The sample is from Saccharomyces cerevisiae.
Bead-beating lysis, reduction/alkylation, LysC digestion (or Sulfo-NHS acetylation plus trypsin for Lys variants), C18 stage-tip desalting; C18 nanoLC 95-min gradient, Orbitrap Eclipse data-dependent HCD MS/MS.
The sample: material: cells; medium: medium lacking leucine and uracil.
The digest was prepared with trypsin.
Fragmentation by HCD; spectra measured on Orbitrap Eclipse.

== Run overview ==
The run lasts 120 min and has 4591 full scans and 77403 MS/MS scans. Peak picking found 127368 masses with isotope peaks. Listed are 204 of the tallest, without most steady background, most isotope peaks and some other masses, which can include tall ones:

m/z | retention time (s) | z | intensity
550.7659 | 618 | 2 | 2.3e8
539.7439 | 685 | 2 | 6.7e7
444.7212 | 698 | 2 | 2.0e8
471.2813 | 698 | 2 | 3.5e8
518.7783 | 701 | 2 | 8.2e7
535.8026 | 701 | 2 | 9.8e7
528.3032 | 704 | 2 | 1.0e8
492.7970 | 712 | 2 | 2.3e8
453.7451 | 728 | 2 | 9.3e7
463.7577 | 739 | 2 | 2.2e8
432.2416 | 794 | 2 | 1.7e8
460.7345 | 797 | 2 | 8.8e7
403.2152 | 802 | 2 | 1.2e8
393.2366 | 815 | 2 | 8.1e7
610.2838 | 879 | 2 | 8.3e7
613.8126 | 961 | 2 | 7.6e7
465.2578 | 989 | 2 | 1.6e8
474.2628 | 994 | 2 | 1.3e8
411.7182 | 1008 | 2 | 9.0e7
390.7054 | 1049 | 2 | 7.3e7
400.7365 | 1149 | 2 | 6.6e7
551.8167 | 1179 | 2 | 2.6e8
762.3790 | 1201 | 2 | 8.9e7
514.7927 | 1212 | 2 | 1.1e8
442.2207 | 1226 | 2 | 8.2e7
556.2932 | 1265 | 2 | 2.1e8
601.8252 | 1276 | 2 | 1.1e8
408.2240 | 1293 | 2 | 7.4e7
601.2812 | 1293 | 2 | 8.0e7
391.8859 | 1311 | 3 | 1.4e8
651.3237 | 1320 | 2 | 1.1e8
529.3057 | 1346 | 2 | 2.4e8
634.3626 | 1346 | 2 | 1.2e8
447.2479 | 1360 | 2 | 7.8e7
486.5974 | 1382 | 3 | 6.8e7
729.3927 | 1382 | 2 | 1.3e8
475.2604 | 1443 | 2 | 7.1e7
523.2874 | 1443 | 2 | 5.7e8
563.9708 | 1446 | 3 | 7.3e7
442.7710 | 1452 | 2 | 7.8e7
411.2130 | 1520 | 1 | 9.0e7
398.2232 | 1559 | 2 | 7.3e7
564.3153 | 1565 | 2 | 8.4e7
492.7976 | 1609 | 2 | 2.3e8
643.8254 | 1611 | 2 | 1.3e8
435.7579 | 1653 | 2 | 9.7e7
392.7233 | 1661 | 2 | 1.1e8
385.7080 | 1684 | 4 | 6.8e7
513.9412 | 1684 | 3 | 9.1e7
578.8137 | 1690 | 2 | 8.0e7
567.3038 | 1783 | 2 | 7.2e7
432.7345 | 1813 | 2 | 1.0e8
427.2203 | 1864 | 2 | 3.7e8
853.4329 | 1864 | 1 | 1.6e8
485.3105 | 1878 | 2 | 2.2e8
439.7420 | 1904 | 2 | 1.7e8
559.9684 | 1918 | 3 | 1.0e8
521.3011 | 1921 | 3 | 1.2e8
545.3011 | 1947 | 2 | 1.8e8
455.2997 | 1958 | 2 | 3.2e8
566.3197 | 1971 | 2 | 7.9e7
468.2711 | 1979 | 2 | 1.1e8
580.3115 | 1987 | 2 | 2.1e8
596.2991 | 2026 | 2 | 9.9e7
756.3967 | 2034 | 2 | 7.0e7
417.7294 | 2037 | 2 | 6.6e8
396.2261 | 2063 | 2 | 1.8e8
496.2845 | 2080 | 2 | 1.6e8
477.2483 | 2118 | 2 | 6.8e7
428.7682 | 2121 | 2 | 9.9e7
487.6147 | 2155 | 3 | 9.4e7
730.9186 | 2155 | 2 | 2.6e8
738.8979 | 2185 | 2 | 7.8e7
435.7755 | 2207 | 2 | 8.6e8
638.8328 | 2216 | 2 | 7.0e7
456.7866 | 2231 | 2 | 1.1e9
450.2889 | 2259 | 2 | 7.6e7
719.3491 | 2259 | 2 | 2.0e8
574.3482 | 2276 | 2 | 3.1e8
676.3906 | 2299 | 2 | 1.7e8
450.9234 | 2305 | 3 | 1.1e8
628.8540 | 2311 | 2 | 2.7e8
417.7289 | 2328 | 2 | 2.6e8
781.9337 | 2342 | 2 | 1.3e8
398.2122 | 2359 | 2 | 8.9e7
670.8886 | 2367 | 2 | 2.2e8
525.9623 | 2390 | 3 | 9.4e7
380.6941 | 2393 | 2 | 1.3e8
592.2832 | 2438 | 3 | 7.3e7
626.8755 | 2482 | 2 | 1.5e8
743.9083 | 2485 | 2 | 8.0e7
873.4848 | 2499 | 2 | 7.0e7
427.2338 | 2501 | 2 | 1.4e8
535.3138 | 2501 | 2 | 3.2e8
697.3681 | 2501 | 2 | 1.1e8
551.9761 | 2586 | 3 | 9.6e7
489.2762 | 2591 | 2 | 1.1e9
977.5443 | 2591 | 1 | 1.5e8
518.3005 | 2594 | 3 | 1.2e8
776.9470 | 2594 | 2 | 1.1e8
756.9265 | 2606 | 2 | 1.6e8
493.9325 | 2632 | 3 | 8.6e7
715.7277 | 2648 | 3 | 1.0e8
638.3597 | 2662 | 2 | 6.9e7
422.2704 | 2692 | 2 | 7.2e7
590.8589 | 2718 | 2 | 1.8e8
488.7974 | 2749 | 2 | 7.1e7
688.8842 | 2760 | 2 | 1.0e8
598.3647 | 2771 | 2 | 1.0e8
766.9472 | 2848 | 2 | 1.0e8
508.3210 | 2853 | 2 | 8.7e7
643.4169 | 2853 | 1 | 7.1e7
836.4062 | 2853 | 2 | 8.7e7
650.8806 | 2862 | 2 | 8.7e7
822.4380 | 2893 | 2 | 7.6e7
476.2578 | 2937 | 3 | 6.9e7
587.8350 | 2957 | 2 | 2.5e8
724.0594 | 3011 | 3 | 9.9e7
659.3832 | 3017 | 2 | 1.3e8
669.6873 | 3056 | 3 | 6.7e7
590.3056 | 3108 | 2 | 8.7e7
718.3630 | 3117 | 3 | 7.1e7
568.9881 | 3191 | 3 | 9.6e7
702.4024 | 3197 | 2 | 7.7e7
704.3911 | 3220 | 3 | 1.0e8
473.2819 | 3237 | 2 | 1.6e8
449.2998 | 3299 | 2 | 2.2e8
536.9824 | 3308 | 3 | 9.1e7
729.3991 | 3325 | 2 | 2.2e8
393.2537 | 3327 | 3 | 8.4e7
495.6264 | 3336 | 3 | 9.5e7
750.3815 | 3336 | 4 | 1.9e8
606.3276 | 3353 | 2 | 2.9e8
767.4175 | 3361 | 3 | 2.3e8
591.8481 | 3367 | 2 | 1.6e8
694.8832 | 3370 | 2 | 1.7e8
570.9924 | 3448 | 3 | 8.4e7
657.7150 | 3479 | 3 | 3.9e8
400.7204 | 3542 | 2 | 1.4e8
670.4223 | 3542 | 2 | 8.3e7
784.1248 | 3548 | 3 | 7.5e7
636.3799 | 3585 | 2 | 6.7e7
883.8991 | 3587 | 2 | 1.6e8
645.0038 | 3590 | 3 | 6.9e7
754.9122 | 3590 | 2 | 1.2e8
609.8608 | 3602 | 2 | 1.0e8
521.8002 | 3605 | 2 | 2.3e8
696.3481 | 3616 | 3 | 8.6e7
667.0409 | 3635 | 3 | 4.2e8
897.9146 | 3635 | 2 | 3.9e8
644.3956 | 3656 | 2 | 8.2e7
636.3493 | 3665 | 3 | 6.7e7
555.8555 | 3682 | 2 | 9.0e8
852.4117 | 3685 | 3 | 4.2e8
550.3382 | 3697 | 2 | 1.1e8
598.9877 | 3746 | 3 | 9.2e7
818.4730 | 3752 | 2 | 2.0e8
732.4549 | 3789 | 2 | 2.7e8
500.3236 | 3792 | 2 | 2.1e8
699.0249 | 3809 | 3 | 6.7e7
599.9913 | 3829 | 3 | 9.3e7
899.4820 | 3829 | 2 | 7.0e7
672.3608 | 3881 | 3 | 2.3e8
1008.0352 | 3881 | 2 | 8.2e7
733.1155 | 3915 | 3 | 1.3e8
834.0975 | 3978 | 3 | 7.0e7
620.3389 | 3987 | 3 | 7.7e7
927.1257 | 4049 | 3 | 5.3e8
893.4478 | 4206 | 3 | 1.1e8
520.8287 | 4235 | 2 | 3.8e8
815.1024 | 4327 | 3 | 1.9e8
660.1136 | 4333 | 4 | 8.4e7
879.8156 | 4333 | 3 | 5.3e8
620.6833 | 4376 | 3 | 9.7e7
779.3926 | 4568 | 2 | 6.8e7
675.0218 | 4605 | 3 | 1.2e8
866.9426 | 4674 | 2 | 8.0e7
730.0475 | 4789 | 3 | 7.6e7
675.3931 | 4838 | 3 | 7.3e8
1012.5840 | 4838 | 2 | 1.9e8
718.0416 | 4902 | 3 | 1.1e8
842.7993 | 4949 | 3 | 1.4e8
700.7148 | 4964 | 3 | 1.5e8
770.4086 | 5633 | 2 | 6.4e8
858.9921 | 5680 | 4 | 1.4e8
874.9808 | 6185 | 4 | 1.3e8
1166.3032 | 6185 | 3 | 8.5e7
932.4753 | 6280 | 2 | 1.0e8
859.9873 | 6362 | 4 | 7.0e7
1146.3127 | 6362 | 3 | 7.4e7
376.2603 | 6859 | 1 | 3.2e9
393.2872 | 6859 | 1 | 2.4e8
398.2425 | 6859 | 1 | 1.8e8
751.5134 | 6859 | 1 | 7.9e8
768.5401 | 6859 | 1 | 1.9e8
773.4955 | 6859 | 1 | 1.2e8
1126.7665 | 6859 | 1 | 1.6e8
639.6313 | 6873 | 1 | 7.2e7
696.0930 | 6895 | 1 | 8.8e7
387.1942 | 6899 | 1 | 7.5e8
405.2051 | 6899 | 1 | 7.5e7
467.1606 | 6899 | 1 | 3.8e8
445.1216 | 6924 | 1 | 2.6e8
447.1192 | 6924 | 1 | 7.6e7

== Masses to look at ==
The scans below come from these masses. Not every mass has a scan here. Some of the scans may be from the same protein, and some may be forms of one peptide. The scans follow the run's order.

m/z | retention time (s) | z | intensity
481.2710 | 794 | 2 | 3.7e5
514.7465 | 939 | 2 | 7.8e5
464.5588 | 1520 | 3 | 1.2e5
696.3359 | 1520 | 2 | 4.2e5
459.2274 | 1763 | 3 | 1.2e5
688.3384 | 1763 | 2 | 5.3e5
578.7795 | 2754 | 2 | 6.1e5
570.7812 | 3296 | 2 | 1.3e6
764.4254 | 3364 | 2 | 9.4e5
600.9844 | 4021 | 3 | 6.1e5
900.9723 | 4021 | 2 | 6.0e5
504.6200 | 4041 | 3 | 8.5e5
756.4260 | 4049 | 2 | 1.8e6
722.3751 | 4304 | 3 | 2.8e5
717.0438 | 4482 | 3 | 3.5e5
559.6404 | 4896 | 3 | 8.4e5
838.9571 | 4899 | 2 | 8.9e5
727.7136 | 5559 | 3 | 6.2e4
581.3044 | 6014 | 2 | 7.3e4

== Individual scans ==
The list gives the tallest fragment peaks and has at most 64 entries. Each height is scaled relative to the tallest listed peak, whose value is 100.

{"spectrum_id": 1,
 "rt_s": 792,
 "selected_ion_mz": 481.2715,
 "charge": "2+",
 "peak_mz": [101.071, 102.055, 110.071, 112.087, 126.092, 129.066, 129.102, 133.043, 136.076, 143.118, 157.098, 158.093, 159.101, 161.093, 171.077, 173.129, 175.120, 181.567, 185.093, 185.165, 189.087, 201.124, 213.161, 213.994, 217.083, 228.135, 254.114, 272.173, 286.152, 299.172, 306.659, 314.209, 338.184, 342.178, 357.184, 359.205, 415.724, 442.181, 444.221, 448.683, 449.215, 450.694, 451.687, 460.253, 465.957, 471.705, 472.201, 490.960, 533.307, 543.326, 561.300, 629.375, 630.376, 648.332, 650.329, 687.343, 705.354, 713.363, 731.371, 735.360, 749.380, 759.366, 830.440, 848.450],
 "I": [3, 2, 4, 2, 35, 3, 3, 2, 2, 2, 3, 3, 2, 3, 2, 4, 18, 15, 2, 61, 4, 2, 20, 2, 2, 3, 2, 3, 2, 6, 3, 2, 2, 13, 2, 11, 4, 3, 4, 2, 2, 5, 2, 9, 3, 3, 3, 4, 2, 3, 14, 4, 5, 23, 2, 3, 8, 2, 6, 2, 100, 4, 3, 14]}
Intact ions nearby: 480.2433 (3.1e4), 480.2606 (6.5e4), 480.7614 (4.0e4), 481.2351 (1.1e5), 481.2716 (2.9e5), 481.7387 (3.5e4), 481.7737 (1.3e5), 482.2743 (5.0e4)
Peaks accounted for: y7 749.38; a2 185.17; y6 648.33; b2 213.16; y1 175.12; y8 848.45; y5 561.30; y3-NH3 342.18; y3 359.21; y4 460.25; y7-H2O 731.37; int TS 189.09; y8-H2O^2 415.72; int VT-CO 173.13; y8-H2O 830.44; int PS-CO 157.10; y1-NH3 158.09; int TS-CO 161.09; int PS 185.09; int TS-H2O 171.08; b3 314.21; imm(R-NH3) 112.09; int VT 201.12
Possible identities:
* IVTSTTPSR | very strong, 99%
From: Conserved oligomeric Golgi complex subunit 1 (COG1, P53079)

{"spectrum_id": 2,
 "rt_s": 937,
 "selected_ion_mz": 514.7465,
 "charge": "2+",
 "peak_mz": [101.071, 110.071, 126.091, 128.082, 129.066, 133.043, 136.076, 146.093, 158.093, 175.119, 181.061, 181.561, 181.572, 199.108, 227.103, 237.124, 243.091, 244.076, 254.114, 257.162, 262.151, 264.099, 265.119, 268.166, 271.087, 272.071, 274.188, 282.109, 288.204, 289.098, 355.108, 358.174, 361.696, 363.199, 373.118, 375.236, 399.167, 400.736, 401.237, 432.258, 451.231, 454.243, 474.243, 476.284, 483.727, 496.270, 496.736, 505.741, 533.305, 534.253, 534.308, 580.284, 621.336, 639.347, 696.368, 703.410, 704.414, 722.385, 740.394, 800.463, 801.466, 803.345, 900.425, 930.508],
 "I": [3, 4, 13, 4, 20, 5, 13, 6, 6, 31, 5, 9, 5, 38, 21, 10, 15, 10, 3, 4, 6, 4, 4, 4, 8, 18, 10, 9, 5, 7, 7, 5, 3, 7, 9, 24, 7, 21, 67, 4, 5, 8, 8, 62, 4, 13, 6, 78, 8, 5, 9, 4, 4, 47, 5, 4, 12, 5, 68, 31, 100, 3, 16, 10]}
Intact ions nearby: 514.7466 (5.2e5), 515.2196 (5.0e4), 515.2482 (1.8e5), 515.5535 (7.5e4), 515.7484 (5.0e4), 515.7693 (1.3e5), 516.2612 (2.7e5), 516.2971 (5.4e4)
Peaks accounted for: p-H2O^2 505.74; y6 740.39; y4 476.28; y5 639.35; y1 175.12; y3 375.24; b2-NH3 272.07; y7 900.43; imm(Y) 136.08; int TY-CO 237.12; y2 274.19; b3-NH3 373.12; b2-H2O 271.09; b2 289.10; y1-NH3 158.09; imm(C(cam)) 133.04; y6-H2O 722.39; int TY 265.12; y2-NH3 257.16; y5-H2O 621.34; a1 101.07; y6-H2O^2 361.70
Possible identities:
* QC[Carbamidomethyl]TYTTVR | very strong, 99%
From: Mitochondrial dicarboxylate transporter (DIC1, Q06143)

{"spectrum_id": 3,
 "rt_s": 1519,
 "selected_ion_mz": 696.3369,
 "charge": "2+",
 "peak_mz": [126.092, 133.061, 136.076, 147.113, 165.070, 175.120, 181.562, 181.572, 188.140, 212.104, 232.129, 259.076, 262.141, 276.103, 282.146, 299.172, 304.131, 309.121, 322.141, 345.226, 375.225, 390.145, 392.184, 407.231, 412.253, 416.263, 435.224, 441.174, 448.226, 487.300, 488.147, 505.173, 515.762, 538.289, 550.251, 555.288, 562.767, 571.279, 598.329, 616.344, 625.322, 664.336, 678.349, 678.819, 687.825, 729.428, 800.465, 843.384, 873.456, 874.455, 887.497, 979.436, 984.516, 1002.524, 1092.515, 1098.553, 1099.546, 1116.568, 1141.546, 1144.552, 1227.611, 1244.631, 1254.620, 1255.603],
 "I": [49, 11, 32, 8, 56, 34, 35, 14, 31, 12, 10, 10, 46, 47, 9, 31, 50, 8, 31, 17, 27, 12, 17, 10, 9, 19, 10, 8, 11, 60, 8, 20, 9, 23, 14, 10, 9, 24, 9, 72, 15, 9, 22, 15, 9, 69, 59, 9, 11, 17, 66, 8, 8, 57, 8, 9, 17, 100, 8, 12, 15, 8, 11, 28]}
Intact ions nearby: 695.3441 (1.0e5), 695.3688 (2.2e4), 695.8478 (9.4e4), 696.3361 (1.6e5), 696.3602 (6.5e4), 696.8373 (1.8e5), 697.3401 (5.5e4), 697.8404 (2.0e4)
Peaks accounted for: y10 1116.57; y5 616.34; y6 729.43; y8 887.50; y4 487.30; y7 800.47; y9 1002.52; imm(K(ac)-NH3) 126.09; b2 276.10; y1 175.12; b4 505.17; y3 416.26; y2 345.23; y10-NH3 1099.55; y11-NH3 1227.61; b2-CH4SO 212.10; b3 390.15; b2-NH3 259.08; p-CH4SO^2 664.34; y10-H2O 1098.55; p-NH3^2 687.83; y5-H2O 598.33; b4-CH4SO 441.17; y9-H2O 984.52; y11 1244.63; b4-NH3 488.15
Possible identities:
* M[Oxidation]QNDSALEAAK[Acetyl]R | very strong, 99%
From: Mitochondrial dicarboxylate transporter (DIC1, Q06143)

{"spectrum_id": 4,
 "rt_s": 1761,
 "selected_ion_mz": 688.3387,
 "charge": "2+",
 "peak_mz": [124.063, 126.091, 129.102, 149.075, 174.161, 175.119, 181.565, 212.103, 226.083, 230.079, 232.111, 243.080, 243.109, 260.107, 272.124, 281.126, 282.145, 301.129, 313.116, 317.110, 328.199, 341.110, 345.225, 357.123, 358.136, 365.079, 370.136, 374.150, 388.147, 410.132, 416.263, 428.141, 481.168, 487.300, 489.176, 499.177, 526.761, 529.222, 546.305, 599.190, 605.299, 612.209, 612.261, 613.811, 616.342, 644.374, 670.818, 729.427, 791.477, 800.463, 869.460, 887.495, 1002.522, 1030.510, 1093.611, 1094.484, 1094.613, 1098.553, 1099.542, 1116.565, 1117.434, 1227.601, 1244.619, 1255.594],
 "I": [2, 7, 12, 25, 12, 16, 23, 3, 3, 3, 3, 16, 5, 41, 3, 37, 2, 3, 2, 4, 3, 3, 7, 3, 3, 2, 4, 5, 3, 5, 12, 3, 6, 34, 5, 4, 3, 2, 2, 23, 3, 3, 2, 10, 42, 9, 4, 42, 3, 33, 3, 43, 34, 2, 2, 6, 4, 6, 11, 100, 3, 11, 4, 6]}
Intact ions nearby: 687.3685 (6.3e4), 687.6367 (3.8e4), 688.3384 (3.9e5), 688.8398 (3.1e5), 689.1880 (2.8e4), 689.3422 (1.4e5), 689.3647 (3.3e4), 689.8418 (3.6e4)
Compared with scan 3, the neutral mass is about 16.00 Da lighter. Recurring here: that scan's y4, y5, y6, y7, y8, y9, y10 and y11. Moved by the same mass: that scan's b2 to 260.11, b3 to 374.15, b4 to 489.18.
Peaks accounted for: y10 1116.57; y8 887.50; y6 729.43; y5 616.34; b2 260.11; y9 1002.52; y4 487.30; y7 800.46; y1 175.12; b2-NH3 243.08; y3 416.26; y10-NH3 1099.54; y11-NH3 1227.60; y11-H2O^2 613.81; imm(K(ac)-NH3) 126.09; y2 345.23; y10-H2O 1098.55; int QN 243.11; b3 374.15; b4 489.18; y11 1244.62; int NDS 317.11; int QND 358.14; int ND 230.08; a2 232.11; b3-NH3 357.12; int EAA 272.12; int NDSA 388.15; y2-NH3 328.20
Possible identities:
* MQNDSALEAAK[Acetyl]R | very strong, 99%
From: Mitochondrial dicarboxylate transporter (DIC1, Q06143)

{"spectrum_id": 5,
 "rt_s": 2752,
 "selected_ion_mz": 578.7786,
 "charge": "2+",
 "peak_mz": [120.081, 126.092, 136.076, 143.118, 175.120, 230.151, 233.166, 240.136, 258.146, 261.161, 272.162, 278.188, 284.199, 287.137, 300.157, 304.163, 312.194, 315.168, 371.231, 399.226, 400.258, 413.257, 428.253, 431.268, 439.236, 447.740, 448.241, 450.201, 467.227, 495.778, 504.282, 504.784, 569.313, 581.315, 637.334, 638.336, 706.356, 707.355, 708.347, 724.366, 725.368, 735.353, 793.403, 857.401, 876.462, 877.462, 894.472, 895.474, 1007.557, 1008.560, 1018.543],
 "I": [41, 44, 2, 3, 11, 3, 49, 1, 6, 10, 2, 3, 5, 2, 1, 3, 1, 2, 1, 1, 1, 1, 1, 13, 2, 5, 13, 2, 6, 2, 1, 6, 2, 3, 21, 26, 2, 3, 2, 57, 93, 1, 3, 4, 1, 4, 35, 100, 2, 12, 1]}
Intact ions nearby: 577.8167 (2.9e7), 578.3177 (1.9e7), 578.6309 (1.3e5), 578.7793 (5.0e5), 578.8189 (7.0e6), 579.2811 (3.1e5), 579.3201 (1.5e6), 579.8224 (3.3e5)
Peaks accounted for: imm(K(ac)-NH3) 126.09; imm(F) 120.08; y1 175.12; y7 857.40; y7-CH4SO 793.40; a1 143.12; a2 272.16; b2 300.16
Possible identities:
* K[Acetyl]EGPSFM[Oxidation]FR | strong, 85%
From: Mitochondrial dicarboxylate transporter (DIC1, Q06143)

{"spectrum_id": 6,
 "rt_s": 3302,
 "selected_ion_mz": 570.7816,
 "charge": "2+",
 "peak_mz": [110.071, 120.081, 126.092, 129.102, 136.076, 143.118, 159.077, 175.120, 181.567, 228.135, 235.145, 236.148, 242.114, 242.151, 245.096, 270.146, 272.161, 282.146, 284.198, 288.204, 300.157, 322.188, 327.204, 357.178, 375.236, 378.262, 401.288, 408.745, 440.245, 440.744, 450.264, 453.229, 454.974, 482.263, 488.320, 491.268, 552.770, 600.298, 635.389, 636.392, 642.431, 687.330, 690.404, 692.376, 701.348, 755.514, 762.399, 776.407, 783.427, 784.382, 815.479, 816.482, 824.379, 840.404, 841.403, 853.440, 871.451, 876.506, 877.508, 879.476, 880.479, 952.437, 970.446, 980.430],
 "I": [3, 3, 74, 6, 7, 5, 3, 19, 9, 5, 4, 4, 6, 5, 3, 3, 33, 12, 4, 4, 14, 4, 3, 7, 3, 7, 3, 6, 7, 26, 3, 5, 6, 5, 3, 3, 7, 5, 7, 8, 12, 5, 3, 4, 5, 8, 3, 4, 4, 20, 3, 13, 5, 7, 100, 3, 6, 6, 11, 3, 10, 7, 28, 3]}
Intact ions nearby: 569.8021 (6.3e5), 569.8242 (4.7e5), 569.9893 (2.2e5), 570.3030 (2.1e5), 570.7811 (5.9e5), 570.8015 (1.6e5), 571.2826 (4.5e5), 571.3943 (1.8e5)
Compared with scan 5, the neutral mass is about 15.99 Da lighter. Shared peaks include that scan's b2 and y1. Moved by the same mass: that scan's y7 to 841.40.
Peaks accounted for: y7 841.40; imm(K(ac)-NH3) 126.09; a2 272.16; y8 970.45; y6 784.38; y1 175.12; b2 300.16; b2-H2O 282.15; y8-H2O 952.44; b3 357.18; int GPS 242.11; a1 143.12; y7-NH3 824.38; y5 687.33; y4 600.30; y3 453.23; y2 322.19; imm(F) 120.08
Possible identities:
* K[Acetyl]EGPSFMFR | very strong, 99%
From: Mitochondrial dicarboxylate transporter (DIC1, Q06143)

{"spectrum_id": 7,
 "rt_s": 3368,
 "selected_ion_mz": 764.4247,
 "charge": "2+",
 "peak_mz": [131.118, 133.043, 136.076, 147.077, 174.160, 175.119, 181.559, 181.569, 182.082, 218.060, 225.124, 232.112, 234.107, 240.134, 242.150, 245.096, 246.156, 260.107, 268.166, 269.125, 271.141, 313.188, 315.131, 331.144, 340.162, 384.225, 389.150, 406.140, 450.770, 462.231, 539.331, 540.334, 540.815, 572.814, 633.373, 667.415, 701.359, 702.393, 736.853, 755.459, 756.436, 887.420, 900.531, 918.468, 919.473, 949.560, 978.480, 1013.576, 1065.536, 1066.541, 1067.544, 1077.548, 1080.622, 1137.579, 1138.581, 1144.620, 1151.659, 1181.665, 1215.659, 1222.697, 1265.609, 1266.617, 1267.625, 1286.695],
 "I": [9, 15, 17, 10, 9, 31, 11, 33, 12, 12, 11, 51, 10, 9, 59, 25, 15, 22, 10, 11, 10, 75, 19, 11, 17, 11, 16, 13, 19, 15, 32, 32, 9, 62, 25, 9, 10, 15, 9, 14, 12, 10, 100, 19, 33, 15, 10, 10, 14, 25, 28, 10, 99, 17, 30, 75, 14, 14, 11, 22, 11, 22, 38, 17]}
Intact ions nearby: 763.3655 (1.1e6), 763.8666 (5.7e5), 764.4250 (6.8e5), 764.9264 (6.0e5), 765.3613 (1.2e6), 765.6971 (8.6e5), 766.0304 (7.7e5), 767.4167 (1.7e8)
Peaks accounted for: y7 900.53; y9-CH4SO 1080.62; b3 313.19; y9 1144.62; y9^2 572.81; b2 242.15; y1 175.12; y5 633.37; y11-CH4SO 1222.70; y7^2 450.77; y11 1286.70; y10-CH4SO 1151.66; b4 384.23; b2-NH3 225.12; y10 1215.66; int QAA 271.14; y9-CH4SO^2 540.82; int AAP 240.13
Possible identities:
* LQAAPM[Oxidation]PK[Acetyl]PTLFR | very strong, 99%
From: Mitochondrial dicarboxylate transporter (DIC1, Q06143)

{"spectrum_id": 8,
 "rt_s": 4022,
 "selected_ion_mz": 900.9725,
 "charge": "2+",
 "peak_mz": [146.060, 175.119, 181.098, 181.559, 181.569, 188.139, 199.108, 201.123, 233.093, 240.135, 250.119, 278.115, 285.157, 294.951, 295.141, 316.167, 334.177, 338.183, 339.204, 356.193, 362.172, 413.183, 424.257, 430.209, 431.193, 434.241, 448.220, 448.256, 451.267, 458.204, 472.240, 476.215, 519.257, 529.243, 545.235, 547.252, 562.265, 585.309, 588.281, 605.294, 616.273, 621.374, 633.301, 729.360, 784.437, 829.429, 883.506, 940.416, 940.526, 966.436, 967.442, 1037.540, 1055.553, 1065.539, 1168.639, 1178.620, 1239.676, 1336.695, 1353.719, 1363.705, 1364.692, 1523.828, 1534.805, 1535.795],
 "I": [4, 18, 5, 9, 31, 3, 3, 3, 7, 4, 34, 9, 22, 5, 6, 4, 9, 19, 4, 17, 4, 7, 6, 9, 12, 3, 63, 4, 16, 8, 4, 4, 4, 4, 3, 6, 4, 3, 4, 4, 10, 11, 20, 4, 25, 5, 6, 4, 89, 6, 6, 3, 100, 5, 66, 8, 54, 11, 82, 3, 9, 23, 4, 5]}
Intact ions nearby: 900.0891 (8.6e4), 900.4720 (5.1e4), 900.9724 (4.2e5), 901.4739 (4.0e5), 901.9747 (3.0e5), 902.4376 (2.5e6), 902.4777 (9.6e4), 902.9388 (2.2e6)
Peaks accounted for: y8 1055.55; y7 940.53; y11 1353.72; y9 1168.64; b3 448.22; y10 1239.68; a2 250.12; y5 784.44; y12 1523.83; int K[Acetyl]N 285.16; b5 633.30; y2 338.18; y1 175.12; int K[Acetyl]NA 356.19; y3 451.27; b3-NH3 431.19; y11-NH3 1336.70; y4 621.37; b5-NH3 616.27; int YK[Acetyl] 334.18; b3-H2O 430.21; b2 278.12; y6 883.51; int YK[Acetyl]NA 519.26; b6-NH3 729.36; b4 562.27; b4-NH3 545.24; y8-H2O 1037.54; y3-NH3 434.24
Possible identities:
* NYK[Acetyl]NAIDGVYK[Acetyl]IYR | strong, 90%
From: Mitochondrial dicarboxylate transporter (DIC1, Q06143)

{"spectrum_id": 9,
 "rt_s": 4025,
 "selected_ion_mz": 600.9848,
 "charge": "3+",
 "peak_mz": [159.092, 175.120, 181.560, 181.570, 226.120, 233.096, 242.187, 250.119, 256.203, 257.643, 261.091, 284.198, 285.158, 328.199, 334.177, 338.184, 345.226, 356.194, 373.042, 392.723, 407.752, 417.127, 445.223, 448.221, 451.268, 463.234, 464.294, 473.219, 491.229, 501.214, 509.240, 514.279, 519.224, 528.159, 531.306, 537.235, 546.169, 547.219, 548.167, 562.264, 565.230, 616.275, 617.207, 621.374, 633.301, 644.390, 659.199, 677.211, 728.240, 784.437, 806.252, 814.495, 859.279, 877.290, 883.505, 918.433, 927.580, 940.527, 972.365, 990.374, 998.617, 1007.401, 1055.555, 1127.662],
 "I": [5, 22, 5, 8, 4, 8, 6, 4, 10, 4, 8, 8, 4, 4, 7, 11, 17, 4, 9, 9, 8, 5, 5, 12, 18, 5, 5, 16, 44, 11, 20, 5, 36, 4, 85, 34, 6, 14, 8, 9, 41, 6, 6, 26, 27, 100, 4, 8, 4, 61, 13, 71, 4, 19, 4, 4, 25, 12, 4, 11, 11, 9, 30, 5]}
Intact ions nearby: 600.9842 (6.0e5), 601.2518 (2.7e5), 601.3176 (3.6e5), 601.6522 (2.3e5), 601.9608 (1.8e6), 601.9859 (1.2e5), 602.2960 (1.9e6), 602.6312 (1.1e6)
The same neutral mass as scan 8, at another charge and at about the same time. Recurring here: that scan's y1, y2, y3, y4, y5, y6, y7 and y8.
Peaks accounted for: y5 784.44; y8 1055.56; b5 633.30; y4 621.37; y1 175.12; y3 451.27; y7 940.53; b3 448.22; y2 338.18; y5^2 392.72; b4 562.26; b2-NH3 261.09; b5-NH3 616.28; int K[Acetyl]NA 356.19; a2 250.12; b8 918.43; y6 883.51
Possible identities:
* NYK[Acetyl]NAIDGVYK[Acetyl]IYR | strong, 90%
From: Mitochondrial dicarboxylate transporter (DIC1, Q06143)

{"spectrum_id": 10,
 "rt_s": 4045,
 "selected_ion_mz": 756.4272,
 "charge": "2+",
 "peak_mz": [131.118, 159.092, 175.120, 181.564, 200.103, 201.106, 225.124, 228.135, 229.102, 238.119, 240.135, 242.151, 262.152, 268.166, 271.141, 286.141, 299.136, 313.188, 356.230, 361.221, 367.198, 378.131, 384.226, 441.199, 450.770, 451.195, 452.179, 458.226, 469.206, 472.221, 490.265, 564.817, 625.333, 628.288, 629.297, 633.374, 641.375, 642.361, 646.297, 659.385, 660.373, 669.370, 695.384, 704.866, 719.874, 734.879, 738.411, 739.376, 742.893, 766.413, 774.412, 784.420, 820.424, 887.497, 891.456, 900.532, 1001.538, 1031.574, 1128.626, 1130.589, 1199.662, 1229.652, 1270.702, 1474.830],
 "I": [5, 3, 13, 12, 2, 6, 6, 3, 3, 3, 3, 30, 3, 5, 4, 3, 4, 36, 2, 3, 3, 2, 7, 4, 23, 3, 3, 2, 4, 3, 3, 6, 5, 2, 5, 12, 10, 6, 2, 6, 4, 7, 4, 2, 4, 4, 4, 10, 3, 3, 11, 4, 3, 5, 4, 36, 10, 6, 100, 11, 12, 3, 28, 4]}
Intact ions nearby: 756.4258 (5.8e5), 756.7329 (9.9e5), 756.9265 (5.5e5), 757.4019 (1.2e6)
Relative to scan 7, this peptide measures about 16.00 Da lighter. Shared peaks include that scan's b2, b3, b4, y1, y5, y7 and y7^2. Moved by the same mass, divided by the ion's charge: scan 7's y9 to 1128.63, y9^2 to 564.82, y10 to 1199.66, y11 to 1270.70.
Peaks accounted for: y9 1128.63; b3 313.19; y7 900.53; b2 242.15; y11 1270.70; y7^2 450.77; y1 175.12; y5 633.37; y10 1199.66; b12^2 669.37; b4 384.23; y8 1031.57; b2-NH3 225.12; y9^2 564.82; int PM-CO 201.11; int PK[Acetyl] 268.17; int QAA 271.14; int AAP 240.14; int PM 229.10; b4-NH3 367.20; int QA 200.10; a4 356.23
Possible identities:
* LQAAPMPK[Acetyl]PTLFR | very strong, 99%
From: Mitochondrial dicarboxylate transporter (DIC1, Q06143)

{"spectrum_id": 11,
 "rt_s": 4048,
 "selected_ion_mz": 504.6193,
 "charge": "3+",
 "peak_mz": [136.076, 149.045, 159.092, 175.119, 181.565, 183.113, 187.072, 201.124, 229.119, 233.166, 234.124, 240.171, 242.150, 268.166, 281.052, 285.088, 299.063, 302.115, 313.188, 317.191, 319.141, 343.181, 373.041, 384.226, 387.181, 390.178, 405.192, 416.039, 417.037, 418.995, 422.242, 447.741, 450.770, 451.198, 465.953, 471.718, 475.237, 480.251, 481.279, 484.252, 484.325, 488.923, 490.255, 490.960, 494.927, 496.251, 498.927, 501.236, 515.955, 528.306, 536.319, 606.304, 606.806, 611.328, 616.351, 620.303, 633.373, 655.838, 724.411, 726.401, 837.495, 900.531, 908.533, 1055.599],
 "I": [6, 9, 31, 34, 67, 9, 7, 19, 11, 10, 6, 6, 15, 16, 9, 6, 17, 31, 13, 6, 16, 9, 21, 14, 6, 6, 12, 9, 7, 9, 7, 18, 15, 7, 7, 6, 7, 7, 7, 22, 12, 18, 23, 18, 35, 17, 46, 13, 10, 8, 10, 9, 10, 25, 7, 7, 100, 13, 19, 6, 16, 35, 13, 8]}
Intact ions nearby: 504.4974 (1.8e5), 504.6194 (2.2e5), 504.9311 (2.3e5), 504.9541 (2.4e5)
The same neutral mass as scan 10, at another charge and at about the same time. The peaks in common include scan 10's b2, b3, b4, y1, y5, y7 and y7^2.
Peaks accounted for: y5 633.37; y7 900.53; y1 175.12; b2 242.15; y7^2 450.77; b4 384.23; b3 313.19; y4 536.32; b9-NH3^2 480.25; y5-NH3 616.35; b5 481.28; y5^2 317.19
Possible identities:
* LQAAPMPK[Acetyl]PTLFR | very strong, 99%
From: Mitochondrial dicarboxylate transporter (DIC1, Q06143)

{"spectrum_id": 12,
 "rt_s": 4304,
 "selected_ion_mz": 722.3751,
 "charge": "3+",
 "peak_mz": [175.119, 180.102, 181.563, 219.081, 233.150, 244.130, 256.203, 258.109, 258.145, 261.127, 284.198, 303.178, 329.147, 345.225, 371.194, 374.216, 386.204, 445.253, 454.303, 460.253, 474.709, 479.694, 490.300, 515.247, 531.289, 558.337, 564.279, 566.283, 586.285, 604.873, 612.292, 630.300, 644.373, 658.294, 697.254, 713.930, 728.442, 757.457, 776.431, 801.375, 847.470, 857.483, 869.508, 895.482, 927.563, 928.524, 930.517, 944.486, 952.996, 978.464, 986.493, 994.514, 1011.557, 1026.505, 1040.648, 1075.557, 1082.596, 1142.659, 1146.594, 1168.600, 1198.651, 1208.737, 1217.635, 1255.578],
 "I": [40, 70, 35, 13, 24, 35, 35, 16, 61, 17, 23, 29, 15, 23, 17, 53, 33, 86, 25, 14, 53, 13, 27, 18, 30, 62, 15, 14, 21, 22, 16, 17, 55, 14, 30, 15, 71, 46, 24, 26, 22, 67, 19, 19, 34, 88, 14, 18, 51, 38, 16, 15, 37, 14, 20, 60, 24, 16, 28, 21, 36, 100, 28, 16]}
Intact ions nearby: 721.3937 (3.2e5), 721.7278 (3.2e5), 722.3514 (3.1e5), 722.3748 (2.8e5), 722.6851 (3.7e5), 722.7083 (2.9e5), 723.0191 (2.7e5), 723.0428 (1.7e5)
Peaks accounted for: y11 1208.74; y6 644.37; y18^2 953.00; y7 757.46; y1 175.12; y8 927.56; y5 531.29; y3 345.23; y11^2 604.87; y9 1040.65; y17^2 895.48; y18-NH3^2 944.49; b2 261.13; int LADA 371.19; int ADA 258.11; y19-CH4SO^2 994.51; y4 460.25; y19^2 1026.51
Possible identities:
* IM[Oxidation]N[Deamidated]GSGDHQPALK[Acetyl]ILADAVR | strong, 90%
From: Mitochondrial dicarboxylate transporter (DIC1, Q06143)

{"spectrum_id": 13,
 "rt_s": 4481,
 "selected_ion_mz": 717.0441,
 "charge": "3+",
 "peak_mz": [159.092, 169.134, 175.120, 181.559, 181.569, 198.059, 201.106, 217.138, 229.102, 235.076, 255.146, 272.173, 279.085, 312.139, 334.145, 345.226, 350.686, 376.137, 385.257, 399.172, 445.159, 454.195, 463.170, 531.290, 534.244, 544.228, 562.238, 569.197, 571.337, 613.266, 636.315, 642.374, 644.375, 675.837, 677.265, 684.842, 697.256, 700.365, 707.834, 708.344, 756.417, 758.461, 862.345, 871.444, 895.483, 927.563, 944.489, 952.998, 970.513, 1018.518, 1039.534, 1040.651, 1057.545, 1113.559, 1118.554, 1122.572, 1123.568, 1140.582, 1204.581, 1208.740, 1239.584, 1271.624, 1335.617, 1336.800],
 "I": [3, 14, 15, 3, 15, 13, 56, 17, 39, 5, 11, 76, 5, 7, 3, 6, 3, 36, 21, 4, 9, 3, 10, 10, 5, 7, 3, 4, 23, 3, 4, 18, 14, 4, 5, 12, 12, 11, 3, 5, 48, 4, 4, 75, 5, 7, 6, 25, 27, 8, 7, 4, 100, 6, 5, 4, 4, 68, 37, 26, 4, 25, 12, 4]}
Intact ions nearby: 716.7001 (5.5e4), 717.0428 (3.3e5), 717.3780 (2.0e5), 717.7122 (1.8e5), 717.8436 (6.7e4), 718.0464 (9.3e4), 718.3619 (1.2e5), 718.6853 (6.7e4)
Compared with scan 12, this peptide measures about 15.99 Da lighter. The peaks in common include that scan's y3, y5, y6, y8, y9, y11, y17^2 and y18^2. Shifted by that mass, divided by the ion's charge: scan 12's y19^2 to 1018.52.
Peaks accounted for: y11 1208.74; y18^2 953.00; a2 217.14; y1 175.12; y6 644.38; y5 531.29; y19^2 1018.52; y8 927.56; y3 345.23; y18-NH3^2 944.49; y17^2 895.48; y9 1040.65; y12 1336.80; b4-H2O 399.17
Possible identities:
* IMN[Deamidated]GSGDHQPALK[Acetyl]ILADAVR | moderate, 80%
From: Mitochondrial dicarboxylate transporter (DIC1, Q06143), if the peptide is right

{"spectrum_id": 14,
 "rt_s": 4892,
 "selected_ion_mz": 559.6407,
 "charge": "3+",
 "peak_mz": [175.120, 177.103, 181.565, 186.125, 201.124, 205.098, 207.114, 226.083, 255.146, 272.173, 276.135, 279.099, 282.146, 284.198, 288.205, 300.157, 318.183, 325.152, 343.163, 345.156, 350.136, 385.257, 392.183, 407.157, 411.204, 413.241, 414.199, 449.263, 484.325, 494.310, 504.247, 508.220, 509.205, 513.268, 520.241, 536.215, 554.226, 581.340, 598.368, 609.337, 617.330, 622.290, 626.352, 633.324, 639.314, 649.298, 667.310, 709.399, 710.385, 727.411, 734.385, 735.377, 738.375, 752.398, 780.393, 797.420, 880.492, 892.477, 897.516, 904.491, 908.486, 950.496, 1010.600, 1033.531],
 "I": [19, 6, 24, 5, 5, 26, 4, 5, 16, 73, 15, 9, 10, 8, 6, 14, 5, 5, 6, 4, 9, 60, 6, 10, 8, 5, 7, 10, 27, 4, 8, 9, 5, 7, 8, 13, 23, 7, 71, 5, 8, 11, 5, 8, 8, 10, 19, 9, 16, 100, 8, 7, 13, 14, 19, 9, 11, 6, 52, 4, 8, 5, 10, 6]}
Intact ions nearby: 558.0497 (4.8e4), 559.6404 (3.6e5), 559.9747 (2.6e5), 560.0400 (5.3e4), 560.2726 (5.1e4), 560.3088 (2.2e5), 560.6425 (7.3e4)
Peaks accounted for: y6 727.41; y2 272.17; y5 598.37; y3 385.26; y7 897.52; y4 484.33; b2 205.10; b5 554.23; y1 175.12; b7 780.39; b6 667.31; y2-NH3 255.15; y6-NH3 710.39; b3 276.14; int K[Acetyl]E 300.16; a7 752.40; b5-H2O 536.22; y7-NH3 880.49; int GAYD 407.16; y7^2 449.26; b6-H2O 649.30; y8 1010.60; int K[Acetyl]E-H2O 282.15; y6-H2O 709.40; int AYD 350.14; int YD 279.10; a6 639.31; int LK[Acetyl] 284.20; int K[Acetyl]ENV 513.27; int K[Acetyl]EN 414.20; y5-NH3 581.34; int YDL 392.18; a2 177.10; int ENV 343.16; b8 950.50; int ENV-H2O 325.15; int LK[Acetyl]E 413.24
Possible identities:
* FGAYDLLK[Acetyl]ENVIPR | very strong, 99%
From: Mitochondrial dicarboxylate transporter (DIC1, Q06143)

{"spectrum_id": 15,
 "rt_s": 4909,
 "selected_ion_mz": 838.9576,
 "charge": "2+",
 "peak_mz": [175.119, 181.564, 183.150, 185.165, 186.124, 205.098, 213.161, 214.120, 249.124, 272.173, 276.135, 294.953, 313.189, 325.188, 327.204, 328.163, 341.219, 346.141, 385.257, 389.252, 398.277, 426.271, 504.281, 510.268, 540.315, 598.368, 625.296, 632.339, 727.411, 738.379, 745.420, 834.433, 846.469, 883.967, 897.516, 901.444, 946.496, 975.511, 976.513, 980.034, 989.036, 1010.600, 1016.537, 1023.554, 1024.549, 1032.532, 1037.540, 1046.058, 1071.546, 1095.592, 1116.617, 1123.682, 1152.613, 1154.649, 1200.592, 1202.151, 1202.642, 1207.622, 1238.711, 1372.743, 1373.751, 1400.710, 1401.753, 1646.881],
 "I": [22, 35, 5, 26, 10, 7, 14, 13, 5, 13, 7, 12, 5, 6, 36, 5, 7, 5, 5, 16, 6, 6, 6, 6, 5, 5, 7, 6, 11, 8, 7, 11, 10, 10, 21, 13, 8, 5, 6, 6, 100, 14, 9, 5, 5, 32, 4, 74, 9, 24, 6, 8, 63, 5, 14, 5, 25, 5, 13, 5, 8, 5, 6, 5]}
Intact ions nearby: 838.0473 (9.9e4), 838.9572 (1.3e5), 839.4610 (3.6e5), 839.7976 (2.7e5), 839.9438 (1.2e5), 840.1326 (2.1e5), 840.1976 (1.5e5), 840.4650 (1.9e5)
Same neutral mass as scan 14, in a different charge state and at about the same time. Recurring here: scan 14's b3, y1, y2, y3, y5, y6, y7 and y8.
Peaks accounted for: y1 175.12; y7 897.52; y8 1010.60; y2 272.17; y10 1238.71; y6 727.41; y9 1123.68; b3 276.14; b2 205.10; y3 385.26; y5 598.37
Possible identities:
* FGAYDLLK[Acetyl]ENVIPR | very strong, 99%
From: Mitochondrial dicarboxylate transporter (DIC1, Q06143)

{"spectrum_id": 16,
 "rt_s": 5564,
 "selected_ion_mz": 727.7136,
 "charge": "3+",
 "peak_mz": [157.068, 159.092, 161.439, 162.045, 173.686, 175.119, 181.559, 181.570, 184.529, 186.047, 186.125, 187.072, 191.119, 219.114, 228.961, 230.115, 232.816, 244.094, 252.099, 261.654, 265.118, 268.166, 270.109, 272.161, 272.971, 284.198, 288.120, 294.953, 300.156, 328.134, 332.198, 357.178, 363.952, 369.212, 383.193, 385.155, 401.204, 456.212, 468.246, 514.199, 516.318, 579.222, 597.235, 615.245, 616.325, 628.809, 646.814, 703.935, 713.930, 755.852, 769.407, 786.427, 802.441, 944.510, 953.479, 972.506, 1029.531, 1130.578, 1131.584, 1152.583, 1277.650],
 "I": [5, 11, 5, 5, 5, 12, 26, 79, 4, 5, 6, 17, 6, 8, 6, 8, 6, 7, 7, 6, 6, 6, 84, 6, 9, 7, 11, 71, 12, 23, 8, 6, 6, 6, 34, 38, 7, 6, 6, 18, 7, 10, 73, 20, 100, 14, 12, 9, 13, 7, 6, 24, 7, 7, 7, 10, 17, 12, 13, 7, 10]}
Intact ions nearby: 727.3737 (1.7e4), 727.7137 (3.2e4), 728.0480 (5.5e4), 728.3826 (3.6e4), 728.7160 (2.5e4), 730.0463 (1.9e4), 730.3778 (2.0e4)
Peaks accounted for: y5 616.33; y6 786.43; y8 1029.53; y9 iso1 1131.58; y1 175.12; y9 1130.58; y5-NH3^2 300.16; imm(W) 159.09; y10 1277.65; y7 972.51; b10 1152.58; int EGG 244.09; y6-NH3 769.41; a2 265.12; int EGGL 357.18
Possible identities:
* YEGGLK[Acetyl]TLFTGWK[Acetyl]PNMVR | very weak, 35%
From: Mitochondrial dicarboxylate transporter (DIC1, Q06143), if the peptide is right

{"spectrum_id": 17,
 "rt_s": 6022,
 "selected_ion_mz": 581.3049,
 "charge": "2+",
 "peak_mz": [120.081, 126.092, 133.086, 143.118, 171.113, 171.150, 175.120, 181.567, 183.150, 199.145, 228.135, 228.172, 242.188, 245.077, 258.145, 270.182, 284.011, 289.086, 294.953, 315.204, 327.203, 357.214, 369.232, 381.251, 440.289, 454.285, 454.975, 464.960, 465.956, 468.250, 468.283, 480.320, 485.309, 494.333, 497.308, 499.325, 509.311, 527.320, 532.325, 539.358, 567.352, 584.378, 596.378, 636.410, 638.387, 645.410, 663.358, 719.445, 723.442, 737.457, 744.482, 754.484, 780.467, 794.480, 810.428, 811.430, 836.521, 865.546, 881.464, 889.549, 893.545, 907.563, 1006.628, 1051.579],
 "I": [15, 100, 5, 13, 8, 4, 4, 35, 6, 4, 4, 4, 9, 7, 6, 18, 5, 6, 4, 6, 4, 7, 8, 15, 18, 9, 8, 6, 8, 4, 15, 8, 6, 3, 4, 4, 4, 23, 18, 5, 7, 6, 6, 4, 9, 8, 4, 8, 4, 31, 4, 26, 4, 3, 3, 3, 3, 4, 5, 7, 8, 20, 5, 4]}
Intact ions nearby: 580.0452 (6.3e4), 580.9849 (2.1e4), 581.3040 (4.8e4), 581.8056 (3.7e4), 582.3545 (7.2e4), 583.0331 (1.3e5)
Peaks accounted for: y4 532.33; imm(F) 120.08; y5 645.41; b2 289.09; y6 744.48; y1 175.12
Possible identities:
* [Acetyl]-MDEVLPLFR | strong, 90%
From: Conserved oligomeric Golgi complex subunit 1 (COG1, P53079)

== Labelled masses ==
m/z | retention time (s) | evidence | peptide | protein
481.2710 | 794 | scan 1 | IVTSTTPSR | COG1
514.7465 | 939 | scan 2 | QC[Carbamidomethyl]TYTTVR | DIC1
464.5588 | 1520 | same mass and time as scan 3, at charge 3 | M[Oxidation]QNDSALEAAK[Acetyl]R | DIC1
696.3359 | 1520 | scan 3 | M[Oxidation]QNDSALEAAK[Acetyl]R | DIC1
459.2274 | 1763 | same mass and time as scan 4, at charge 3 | MQNDSALEAAK[Acetyl]R | DIC1
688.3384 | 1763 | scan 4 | MQNDSALEAAK[Acetyl]R | DIC1
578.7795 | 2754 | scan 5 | K[Acetyl]EGPSFM[Oxidation]FR | DIC1
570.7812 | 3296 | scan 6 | K[Acetyl]EGPSFMFR | DIC1
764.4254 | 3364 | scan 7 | LQAAPM[Oxidation]PK[Acetyl]PTLFR | DIC1
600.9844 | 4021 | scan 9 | NYK[Acetyl]NAIDGVYK[Acetyl]IYR | DIC1
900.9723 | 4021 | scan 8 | NYK[Acetyl]NAIDGVYK[Acetyl]IYR | DIC1
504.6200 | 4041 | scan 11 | LQAAPMPK[Acetyl]PTLFR | DIC1
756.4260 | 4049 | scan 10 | LQAAPMPK[Acetyl]PTLFR | DIC1
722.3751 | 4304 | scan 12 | IM[Oxidation]N[Deamidated]GSGDHQPALK[Acetyl]ILADAVR | DIC1
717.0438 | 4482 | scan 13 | IMN[Deamidated]GSGDHQPALK[Acetyl]ILADAVR (uncertain) | DIC1, if the peptide is right
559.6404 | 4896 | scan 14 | FGAYDLLK[Acetyl]ENVIPR | DIC1
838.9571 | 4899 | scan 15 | FGAYDLLK[Acetyl]ENVIPR | DIC1
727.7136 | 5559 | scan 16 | YEGGLK[Acetyl]TLFTGWK[Acetyl]PNMVR (only a guess) | DIC1, if the peptide is right
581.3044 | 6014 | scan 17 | [Acetyl]-MDEVLPLFR | COG1

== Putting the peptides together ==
- Scans 1 and 17: 2 peptides of Conserved oligomeric Golgi complex subunit 1 (COG1, P53079). These scans cover residues 1-9 and 125-133 of its 417 residues.
- Scans 2, 3, 4, 5, 6, 7, 8, 9, 10, 11, 12, 14 and 15: 7 peptides of Mitochondrial dicarboxylate transporter (DIC1, Q06143). These scans cover residues 41-53, 78-99, 133-144, 146-159 and 235-263 of its 298 residues. Scans 13 and 16 may belong here too.